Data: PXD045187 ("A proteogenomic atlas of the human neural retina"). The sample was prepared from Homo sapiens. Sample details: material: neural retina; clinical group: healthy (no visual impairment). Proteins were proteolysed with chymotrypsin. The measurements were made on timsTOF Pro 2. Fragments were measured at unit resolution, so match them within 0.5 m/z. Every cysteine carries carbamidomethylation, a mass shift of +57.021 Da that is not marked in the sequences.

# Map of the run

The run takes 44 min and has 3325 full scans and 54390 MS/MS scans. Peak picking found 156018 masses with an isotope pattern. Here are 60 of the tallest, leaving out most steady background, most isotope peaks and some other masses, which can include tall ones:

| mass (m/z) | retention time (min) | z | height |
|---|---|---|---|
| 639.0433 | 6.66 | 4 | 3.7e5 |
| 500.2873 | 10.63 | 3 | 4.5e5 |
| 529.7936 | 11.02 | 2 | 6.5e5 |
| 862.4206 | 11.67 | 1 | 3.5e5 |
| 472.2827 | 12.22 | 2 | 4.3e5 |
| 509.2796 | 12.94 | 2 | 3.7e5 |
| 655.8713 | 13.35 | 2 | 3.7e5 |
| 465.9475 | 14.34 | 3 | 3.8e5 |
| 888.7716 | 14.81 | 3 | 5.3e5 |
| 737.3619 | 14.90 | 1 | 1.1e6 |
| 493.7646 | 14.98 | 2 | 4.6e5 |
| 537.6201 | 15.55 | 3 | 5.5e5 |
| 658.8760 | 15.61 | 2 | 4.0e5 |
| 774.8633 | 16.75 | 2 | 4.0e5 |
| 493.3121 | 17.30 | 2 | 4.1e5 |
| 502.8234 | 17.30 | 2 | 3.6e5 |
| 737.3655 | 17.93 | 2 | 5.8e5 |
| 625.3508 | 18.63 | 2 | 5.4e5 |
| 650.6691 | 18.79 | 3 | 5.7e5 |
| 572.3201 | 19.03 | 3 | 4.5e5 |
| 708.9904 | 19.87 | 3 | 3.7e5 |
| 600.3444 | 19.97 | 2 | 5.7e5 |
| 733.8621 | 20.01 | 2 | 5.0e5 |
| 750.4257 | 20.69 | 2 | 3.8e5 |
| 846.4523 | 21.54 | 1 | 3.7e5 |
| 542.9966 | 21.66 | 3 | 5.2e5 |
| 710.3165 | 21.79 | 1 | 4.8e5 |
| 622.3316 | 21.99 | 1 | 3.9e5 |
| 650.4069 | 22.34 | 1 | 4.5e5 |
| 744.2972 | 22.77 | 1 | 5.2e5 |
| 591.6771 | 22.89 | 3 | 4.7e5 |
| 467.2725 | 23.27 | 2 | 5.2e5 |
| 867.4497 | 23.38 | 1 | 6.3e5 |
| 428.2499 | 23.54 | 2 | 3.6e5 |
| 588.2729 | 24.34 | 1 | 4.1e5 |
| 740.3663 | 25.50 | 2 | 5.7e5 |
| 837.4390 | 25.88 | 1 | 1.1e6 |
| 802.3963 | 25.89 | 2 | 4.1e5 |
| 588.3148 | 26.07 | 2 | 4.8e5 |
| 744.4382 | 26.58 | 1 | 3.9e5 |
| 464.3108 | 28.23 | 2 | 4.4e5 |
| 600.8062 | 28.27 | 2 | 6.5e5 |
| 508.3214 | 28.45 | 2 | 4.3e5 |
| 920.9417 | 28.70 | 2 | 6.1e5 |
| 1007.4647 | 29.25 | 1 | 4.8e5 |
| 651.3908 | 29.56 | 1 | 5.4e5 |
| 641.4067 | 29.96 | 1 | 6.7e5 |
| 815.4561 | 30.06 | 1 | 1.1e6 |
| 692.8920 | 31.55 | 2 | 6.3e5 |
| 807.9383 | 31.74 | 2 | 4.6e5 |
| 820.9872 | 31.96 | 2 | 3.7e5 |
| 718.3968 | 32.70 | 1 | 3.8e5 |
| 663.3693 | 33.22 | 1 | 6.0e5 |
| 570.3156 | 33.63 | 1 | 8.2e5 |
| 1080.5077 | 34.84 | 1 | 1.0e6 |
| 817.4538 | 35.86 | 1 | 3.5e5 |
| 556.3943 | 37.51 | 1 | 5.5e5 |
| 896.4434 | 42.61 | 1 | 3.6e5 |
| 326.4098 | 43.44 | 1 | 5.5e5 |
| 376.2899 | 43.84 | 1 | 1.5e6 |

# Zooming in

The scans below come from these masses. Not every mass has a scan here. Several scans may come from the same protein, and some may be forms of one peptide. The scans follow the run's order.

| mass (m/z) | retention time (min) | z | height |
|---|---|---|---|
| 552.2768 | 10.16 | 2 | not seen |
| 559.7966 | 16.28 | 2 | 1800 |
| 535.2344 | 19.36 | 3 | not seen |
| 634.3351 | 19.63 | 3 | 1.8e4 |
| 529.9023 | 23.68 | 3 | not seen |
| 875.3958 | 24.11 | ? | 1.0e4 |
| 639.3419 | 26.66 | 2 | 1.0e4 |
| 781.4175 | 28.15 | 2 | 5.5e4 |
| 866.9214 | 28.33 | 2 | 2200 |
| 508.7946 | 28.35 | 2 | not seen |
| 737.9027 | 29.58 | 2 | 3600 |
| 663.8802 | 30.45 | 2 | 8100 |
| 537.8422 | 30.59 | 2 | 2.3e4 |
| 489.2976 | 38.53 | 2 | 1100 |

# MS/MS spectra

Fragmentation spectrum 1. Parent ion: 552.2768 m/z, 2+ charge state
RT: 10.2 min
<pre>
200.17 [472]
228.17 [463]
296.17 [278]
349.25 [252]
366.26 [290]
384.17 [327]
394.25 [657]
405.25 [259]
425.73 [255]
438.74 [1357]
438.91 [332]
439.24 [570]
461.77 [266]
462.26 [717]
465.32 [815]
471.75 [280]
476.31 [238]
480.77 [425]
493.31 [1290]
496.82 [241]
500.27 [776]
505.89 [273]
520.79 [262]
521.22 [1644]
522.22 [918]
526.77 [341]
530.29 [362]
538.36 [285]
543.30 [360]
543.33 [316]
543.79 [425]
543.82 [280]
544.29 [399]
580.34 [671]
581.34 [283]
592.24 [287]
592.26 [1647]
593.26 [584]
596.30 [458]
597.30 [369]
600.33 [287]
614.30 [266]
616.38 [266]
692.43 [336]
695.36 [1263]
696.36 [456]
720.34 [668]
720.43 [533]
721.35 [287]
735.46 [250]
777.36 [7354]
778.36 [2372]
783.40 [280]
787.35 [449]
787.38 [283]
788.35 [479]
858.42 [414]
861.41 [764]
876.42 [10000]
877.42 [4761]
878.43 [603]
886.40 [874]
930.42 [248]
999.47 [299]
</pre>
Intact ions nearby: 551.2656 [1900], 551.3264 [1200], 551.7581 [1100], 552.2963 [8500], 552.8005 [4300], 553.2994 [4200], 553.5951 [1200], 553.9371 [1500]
Matched peaks:
- y4, 521.22
- y5, 592.26
- y7, 777.36
- y8, 876.42
- y8^2+, 438.74
- b2, 228.17
- y8-H2O, 858.42
- b4-H2O, 366.26
- a2, 200.17
- a7, 692.43
- y5 iso1, 593.26
- y7 iso1, 778.36
- y8 iso1, 877.42
Possible identities:
  NIVGKAHSDY (confidence 0.99)
Protein: Cell adhesion molecule 1 (CADM1, Q9BY67)

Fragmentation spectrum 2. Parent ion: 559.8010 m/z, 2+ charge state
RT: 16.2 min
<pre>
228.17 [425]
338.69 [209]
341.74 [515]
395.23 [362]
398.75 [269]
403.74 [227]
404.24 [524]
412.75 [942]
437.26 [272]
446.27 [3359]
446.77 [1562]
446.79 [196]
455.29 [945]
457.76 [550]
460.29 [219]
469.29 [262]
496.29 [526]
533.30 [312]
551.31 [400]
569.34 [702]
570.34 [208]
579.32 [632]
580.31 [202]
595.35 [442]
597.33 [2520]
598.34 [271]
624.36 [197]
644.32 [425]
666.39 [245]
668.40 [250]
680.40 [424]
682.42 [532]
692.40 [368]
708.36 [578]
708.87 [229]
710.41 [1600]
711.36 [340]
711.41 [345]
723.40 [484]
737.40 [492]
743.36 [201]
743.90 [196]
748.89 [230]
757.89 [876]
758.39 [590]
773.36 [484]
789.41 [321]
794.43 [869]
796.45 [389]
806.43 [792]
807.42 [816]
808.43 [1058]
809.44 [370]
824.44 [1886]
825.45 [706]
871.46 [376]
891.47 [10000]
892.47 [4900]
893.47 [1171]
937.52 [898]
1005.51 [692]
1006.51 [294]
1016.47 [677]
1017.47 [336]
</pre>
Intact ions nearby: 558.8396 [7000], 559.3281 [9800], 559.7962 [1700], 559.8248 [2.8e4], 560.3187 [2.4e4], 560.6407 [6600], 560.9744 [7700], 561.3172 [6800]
Matched peaks:
- y5, 680.40
- y6, 794.43
- y7, 891.47
- y7^2+, 446.27
- y8, 1005.51
- b2, 228.17
- b5, 595.35
- b6, 723.40
- b7, 824.44
- b7^2+, 412.75
- b8, 937.52
- b7-H2O, 806.43
- b7-NH3, 807.42
- a7, 796.45
- b7 iso1, 825.45
- y7 iso1, 892.47
- y8 iso1, 1006.51
Possible identities:
  LNPNRQTIY (confidence 0.99)
Protein: Cell adhesion molecule 1 (CADM1, Q9BY67)

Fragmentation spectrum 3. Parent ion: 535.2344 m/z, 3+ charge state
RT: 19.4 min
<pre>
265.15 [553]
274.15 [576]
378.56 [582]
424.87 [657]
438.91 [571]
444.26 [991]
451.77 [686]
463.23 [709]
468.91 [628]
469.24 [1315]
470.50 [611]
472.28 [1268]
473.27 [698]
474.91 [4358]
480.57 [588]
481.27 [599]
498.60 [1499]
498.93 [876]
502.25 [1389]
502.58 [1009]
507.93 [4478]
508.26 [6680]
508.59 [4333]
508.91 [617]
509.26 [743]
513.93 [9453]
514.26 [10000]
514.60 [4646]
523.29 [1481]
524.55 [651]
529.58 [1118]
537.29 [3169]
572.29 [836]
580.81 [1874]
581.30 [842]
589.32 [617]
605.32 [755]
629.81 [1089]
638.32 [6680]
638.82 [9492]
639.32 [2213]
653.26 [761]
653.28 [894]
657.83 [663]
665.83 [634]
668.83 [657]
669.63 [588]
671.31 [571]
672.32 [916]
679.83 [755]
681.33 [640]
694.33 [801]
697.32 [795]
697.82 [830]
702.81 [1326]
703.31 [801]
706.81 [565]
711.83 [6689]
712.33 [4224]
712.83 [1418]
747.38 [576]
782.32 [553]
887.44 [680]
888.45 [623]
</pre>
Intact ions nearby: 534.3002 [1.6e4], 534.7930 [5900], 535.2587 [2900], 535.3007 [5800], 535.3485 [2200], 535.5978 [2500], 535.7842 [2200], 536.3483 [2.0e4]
Matched peaks:
- b8, 887.44
- b9^2+, 537.29
- b10^2+, 580.81
- b11^2+, 638.32
- b12^2+, 711.83
- b12^3+, 474.91
- b12-H2O^2+, 702.81
- a5, 502.25
- y3 or b8^2+, 444.26
- precursor-H2O^3+, 529.58
Possible identities:
  KGKSEVEEWSDM[Oxidation]Y (confidence 0.95)
Protein: Cell adhesion molecule 1 (CADM1, Q9BY67)

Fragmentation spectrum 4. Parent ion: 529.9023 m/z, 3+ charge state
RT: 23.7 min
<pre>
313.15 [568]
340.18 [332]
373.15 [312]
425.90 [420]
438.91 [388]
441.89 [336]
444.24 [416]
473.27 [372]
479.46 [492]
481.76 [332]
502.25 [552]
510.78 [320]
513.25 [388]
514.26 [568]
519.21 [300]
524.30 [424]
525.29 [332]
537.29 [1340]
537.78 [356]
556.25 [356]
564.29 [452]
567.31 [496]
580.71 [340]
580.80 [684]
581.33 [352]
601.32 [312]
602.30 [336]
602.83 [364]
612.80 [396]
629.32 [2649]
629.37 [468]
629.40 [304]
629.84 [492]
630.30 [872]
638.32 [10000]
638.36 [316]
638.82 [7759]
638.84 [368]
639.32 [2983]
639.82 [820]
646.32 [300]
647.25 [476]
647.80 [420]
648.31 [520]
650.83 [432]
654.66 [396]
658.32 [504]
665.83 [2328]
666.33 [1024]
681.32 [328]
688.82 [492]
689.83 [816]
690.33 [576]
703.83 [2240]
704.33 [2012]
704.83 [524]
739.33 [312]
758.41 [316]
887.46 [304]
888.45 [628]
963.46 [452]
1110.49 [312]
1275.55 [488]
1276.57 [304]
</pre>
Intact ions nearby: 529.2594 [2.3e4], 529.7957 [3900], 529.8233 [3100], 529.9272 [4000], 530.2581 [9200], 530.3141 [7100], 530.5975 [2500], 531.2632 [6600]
Against scan 3, this peptide measures about 16.00 Da lighter. Shared peaks include that scan's b8, b9^2+, b10^2+ and b11^2+. Shifted by that mass, divided by the ion's charge: scan 3's b12^2+ to 703.83.
Matched peaks:
- y2, 313.15
- b6, 629.32
- b7, 758.41
- b8, 887.46
- b8^2+, 444.24
- b9^2+, 537.29
- b10^2+, 580.80
- b11, 1275.55
- b11^2+, 638.32
- b12^2+, 703.83
- b5-NH3, 513.25
- b11 iso1, 1276.57
Possible identities:
  KGKSEVEEWSDMY (confidence 0.99)
Protein: Cell adhesion molecule 1 (CADM1, Q9BY67)

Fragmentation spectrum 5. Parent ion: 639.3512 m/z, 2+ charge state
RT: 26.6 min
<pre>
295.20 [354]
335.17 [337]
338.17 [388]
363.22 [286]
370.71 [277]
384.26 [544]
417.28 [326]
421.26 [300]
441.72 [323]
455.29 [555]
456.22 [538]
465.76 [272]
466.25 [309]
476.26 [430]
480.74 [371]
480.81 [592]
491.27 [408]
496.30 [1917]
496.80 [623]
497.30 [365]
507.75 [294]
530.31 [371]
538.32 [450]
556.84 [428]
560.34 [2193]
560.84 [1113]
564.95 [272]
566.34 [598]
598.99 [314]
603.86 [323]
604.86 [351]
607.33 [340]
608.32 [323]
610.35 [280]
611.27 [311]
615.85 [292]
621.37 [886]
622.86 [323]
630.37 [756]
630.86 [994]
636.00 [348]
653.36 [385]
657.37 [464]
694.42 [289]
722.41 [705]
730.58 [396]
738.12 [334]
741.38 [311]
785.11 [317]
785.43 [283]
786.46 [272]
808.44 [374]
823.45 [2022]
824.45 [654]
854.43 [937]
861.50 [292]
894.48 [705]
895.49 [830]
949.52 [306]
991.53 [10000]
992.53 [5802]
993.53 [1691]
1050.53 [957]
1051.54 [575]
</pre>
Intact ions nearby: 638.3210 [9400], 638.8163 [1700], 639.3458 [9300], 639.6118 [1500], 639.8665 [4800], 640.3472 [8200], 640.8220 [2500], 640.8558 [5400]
Matched peaks:
- y4, 621.37
- y5, 722.41
- y6, 823.45
- y7, 894.48
- y8, 991.53
- y8^2+, 496.30
- y9^2+, 560.34
- b4, 384.26
- b5, 455.29
- b7, 657.37
- y3-NH3, 491.27
- b6-H2O, 538.32
- y6 iso1, 824.45
- y8 iso1, 992.53
Possible identities:
  ASKPATTIRWF (confidence 0.99)
Protein: Cell adhesion molecule 1 (CADM1, Q9BY67)

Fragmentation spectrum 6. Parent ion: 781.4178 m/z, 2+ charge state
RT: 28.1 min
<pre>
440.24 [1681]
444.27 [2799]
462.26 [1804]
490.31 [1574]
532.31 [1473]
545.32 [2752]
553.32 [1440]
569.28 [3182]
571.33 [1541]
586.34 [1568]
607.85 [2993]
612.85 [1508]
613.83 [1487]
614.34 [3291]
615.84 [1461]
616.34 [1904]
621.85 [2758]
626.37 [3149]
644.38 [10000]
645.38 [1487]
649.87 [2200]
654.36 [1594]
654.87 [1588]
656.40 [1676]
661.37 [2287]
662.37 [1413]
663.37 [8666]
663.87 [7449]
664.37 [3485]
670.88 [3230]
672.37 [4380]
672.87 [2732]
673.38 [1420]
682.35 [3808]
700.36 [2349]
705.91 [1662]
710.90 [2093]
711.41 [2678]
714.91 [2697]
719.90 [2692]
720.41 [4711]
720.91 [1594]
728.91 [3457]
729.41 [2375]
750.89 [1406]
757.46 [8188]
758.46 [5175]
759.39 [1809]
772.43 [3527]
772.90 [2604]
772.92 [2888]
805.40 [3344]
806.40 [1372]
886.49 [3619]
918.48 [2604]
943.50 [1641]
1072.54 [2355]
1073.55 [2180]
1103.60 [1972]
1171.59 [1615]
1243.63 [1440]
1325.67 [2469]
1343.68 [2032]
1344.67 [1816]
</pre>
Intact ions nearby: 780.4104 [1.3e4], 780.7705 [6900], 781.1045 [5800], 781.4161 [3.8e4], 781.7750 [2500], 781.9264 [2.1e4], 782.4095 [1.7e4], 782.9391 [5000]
Matched peaks:
- y5, 490.31
- y8, 805.40
- y9, 918.48
- b4, 444.27
- b5, 545.32
- b6, 644.38
- b7, 757.46
- b8, 886.49
- b9, 943.50
- b10, 1072.54
- b11, 1171.59
- b13, 1343.68
- b13^2+, 672.37
- b14^2+, 728.91
- b6-H2O, 626.37
- b13-H2O, 1325.67
- a6, 616.34
- precursor-H2O^2+, 772.43
- b6 iso1, 645.38
- b7 iso1, 758.46
- y8 iso1, 806.40
- b13 iso1, 1344.67
Possible identities:
  TKDVTVIEGEVATIS (confidence 0.99)
Protein: Cell adhesion molecule 1 (CADM1, Q9BY67)

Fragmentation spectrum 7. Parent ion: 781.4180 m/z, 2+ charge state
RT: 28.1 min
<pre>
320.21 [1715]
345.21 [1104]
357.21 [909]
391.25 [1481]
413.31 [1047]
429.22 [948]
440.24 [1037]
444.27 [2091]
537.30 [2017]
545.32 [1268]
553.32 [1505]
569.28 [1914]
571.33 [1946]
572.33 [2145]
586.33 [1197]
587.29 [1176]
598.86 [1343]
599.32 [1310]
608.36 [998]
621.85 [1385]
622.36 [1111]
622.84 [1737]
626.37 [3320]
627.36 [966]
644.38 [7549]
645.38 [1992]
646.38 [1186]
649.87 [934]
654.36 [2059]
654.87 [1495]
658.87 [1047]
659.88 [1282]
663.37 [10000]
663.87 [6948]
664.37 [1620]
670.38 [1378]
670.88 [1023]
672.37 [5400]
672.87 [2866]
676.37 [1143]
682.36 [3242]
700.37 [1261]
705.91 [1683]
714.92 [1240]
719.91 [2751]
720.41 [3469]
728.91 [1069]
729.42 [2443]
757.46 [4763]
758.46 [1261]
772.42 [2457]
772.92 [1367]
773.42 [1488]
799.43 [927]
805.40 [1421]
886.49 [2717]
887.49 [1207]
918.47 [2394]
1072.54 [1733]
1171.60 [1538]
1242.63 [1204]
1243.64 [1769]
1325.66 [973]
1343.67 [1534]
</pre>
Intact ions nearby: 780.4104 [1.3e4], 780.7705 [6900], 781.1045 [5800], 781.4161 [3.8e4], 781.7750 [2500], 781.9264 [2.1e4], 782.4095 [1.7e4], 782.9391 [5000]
Same precursor as scan 6 and at about the same time. Recurring here: that scan's b7, b8, b10, b11, b13, b13^2+, y8 and y9.
Matched peaks:
- y3, 320.21
- y4, 391.25
- y7, 676.37
- y8, 805.40
- y9, 918.47
- b3, 345.21
- b4, 444.27
- b5, 545.32
- b6, 644.38
- b7, 757.46
- b8, 886.49
- b10, 1072.54
- b11, 1171.60
- b12, 1242.63
- b13, 1343.67
- b13^2+, 672.37
- b6-H2O, 626.37
- b13-H2O, 1325.66
- precursor-H2O^2+, 772.42
- b6 iso1, 645.38
- b7 iso1, 758.46
- b8 iso1, 887.49
Possible identities:
  TKDVTVIEGEVATIS (confidence 0.99)
Protein: Cell adhesion molecule 1 (CADM1, Q9BY67)

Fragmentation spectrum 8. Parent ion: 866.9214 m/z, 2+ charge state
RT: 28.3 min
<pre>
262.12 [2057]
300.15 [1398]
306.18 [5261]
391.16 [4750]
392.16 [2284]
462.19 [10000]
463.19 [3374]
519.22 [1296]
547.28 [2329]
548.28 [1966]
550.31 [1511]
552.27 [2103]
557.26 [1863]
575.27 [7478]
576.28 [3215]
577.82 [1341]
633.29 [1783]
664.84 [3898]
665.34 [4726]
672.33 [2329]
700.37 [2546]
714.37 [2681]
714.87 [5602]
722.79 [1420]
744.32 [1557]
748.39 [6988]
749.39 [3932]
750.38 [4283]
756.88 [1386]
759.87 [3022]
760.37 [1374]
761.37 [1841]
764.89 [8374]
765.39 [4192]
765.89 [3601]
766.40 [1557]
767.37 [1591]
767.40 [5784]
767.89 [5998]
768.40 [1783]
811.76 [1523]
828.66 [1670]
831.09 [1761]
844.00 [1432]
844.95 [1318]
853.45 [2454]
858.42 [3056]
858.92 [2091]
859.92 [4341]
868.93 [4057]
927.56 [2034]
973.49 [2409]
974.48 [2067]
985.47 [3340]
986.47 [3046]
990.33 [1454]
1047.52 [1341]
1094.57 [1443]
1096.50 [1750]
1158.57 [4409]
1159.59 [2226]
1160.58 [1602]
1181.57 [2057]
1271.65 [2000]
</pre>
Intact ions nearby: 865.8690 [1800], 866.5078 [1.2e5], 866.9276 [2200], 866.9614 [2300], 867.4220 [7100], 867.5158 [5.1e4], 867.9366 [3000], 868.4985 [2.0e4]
Matched peaks:
- y2, 306.18
- y4, 552.27
- y6, 748.39
- y8, 973.49
- y10, 1158.57
- y11, 1271.65
- b2, 262.12
- b3, 391.16
- b4, 462.19
- b5, 575.27
- b7, 760.37
- b9, 985.47
- b11, 1181.57
- b12^2+, 664.84
- b13^2+, 714.37
- b14^2+, 764.89
- y5-H2O, 633.29
- b5-H2O, 557.26
- a5, 547.28
- b4 iso1, 463.19
- b5 iso1, 576.28
- y6 iso1, 749.39
- y10 iso1, 1159.59
Possible identities:
  TCEAIGKPQPVM[Oxidation]VTW (confidence 0.99)
Protein: Cell adhesion molecule 1 (CADM1, Q9BY67)

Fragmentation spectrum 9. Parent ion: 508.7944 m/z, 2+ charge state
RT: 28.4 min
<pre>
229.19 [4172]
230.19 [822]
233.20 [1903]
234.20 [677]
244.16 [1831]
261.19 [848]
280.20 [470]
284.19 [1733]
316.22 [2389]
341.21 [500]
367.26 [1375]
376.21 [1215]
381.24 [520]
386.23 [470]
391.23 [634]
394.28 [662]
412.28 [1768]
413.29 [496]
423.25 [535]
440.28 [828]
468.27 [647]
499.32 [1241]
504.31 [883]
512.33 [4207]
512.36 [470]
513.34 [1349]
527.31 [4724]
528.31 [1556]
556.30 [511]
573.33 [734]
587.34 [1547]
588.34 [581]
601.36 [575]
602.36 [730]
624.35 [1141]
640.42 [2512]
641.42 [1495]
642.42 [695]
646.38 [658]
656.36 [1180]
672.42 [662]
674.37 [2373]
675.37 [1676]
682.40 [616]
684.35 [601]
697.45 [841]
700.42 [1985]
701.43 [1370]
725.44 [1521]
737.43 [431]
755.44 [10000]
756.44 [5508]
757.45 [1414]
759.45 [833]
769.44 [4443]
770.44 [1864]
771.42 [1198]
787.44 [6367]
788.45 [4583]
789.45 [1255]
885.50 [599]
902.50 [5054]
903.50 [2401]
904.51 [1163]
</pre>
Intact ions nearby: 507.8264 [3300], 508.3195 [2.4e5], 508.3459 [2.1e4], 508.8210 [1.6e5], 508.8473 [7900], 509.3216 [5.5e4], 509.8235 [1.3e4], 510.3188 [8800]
Matched peaks: nothing assigned
Possible identities: not identified

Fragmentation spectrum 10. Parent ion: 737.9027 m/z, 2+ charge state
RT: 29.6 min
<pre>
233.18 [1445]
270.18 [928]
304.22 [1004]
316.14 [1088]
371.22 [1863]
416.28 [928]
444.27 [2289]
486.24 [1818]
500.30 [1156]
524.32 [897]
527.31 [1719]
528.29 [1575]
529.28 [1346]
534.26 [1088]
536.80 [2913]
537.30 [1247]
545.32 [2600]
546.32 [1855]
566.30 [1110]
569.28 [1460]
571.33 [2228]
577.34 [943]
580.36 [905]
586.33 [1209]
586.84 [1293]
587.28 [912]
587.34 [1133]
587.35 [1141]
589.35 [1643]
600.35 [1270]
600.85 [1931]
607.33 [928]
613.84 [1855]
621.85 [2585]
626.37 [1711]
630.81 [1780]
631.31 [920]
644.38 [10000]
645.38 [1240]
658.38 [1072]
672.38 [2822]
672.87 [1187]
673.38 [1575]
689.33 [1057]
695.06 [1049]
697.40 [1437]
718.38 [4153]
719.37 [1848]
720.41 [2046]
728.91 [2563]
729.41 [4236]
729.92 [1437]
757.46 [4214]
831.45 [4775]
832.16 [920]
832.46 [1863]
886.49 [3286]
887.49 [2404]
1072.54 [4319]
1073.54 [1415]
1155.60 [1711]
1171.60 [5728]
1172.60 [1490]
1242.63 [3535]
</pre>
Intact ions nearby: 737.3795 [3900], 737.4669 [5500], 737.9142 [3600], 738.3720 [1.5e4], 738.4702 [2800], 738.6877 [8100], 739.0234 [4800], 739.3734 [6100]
Against scan 6, this peptide measures about 87.03 Da lighter. Shared peaks include scan 6's b4, b5, b6, b7, b8, b10 and b11. Shifted by that mass: that scan's y8 to 718.38 (y7 here), y9 to 831.45 (y8 here).
Matched peaks:
- y2, 233.18
- y3, 304.22
- y6, 589.35
- y7, 718.38
- y8, 831.45
- b4, 444.27
- b5, 545.32
- b6, 644.38
- b7, 757.46
- b8, 886.49
- b10, 1072.54
- b11, 1171.60
- b12, 1242.63
- y6-H2O, 571.33
- b5-H2O, 527.31
- b6-H2O, 626.37
- a4, 416.28
- precursor-H2O^2+, 728.91
- b6 iso1, 645.38
- y7 iso1, 719.37
- b8 iso1, 887.49
- b10 iso1, 1073.54
- b11 iso1, 1172.60
Possible identities:
  TKDVTVIEGEVATI (confidence 0.99)
Protein: Cell adhesion molecule 1 (CADM1, Q9BY67)

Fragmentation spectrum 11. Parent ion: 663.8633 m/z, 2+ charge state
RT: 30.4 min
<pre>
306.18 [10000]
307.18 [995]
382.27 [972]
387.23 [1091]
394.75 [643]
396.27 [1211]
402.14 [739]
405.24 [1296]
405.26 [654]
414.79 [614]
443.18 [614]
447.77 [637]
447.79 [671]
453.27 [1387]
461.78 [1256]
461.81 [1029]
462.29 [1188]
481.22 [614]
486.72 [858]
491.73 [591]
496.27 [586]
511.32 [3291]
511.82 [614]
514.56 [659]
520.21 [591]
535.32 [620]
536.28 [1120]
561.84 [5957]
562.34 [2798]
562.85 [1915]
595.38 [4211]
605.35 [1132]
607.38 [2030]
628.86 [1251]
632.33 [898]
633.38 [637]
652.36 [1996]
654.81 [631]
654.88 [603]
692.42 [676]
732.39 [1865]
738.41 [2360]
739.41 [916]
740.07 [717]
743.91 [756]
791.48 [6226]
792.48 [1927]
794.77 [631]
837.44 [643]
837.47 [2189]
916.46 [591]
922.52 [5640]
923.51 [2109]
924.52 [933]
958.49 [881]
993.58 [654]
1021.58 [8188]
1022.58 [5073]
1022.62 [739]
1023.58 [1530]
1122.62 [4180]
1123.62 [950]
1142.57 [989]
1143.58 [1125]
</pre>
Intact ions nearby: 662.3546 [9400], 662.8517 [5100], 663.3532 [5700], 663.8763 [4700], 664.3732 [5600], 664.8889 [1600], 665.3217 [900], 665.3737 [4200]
Compared with scan 8, the neutral mass is about 406.12 Da lighter. Recurring here: scan 8's y2. Moved by the same mass, divided by the ion's charge: scan 8's b12^2+ to 461.78 (b9^2+ here), b13^2+ to 511.32 (b10^2+ here), b14^2+ to 561.84 (b11^2+ here).
Matched peaks:
- y2, 306.18
- y3, 405.24
- y4, 536.28
- y6, 732.39
- y10, 1142.57
- b6, 595.38
- b7, 692.42
- b8, 791.48
- b8^2+, 396.27
- b9, 922.52
- b9^2+, 461.78
- b10, 1021.58
- b10^2+, 511.32
- b11, 1122.62
- b11^2+, 561.84
- y3-H2O, 387.23
- a10, 993.58
- precursor-H2O^2+, 654.81
- b8 iso1, 792.48
- b9 iso1, 923.51
- b10 iso1, 1022.58
- b11 iso1, 1123.62
Possible identities:
  AIGKPQPVMVTW (confidence 0.99)
Protein: Cell adhesion molecule 1 (CADM1, Q9BY67)

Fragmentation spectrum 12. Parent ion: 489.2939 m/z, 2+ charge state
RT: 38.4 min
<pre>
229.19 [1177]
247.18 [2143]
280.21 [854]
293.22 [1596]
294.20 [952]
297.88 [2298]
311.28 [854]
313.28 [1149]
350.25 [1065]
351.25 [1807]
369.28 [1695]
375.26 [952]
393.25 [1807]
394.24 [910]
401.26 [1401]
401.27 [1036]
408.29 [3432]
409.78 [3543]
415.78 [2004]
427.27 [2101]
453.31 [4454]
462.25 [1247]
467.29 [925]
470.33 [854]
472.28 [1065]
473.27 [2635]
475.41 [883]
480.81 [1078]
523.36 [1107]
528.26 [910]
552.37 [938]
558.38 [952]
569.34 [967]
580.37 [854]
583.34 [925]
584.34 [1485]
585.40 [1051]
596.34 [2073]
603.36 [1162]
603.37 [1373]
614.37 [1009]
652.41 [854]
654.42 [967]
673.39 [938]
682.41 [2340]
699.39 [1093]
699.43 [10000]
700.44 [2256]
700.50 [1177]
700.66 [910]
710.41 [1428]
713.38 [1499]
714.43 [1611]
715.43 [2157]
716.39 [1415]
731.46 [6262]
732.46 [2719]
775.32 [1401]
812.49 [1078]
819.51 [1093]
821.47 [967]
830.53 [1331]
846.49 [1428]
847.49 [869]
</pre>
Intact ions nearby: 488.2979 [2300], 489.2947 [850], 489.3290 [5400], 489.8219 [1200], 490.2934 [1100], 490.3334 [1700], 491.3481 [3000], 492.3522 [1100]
Matched peaks:
- y3, 393.25
- y5, 603.37
- y6, 731.46
- y7, 830.53
- b2, 247.18
- b3, 375.26
- b6, 699.43
- b7, 846.49
- y4-NH3, 473.27
- y6-NH3, 714.43
- b2-H2O, 229.19
- b4-H2O, 470.33
- b6-NH3, 682.41
- b6 iso1, 700.44
- y6 iso1, 732.46
- b7 iso1, 847.49
Possible identities:
  FVKLPNFL (confidence 0.98)
Protein: RNA polymerase-associated protein LEO1 (LEO1, Q8WVC0)

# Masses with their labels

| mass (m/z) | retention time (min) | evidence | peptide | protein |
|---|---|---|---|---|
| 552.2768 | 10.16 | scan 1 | NIVGKAHSDY | CADM1 |
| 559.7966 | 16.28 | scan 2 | LNPNRQTIY | CADM1 |
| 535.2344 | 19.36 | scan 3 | KGKSEVEEWSDM[Oxidation]Y | CADM1 |
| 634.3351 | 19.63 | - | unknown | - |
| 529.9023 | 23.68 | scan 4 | KGKSEVEEWSDMY | CADM1 |
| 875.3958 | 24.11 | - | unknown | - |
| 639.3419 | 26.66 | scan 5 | ASKPATTIRWF | CADM1 |
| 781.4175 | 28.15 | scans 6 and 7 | TKDVTVIEGEVATIS | CADM1 |
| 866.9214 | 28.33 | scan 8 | TCEAIGKPQPVM[Oxidation]VTW | CADM1 |
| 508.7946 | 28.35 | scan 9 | unknown | - |
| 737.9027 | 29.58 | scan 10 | TKDVTVIEGEVATI | CADM1 |
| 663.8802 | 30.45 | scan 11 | AIGKPQPVMVTW | CADM1 |
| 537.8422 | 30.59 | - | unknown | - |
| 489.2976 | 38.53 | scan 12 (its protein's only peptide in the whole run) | FVKLPNFL | LEO1 (rests on one peptide) |

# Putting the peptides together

- Scans 1, 2, 3, 4, 5, 6, 7, 8, 10 and 11: 8 peptides of Cell adhesion molecule 1 (CADM1, Q9BY67). These scans cover residues 49-63, 77-85, 170-180, 187-199, 266-280 and 317-326 of its 442 residues.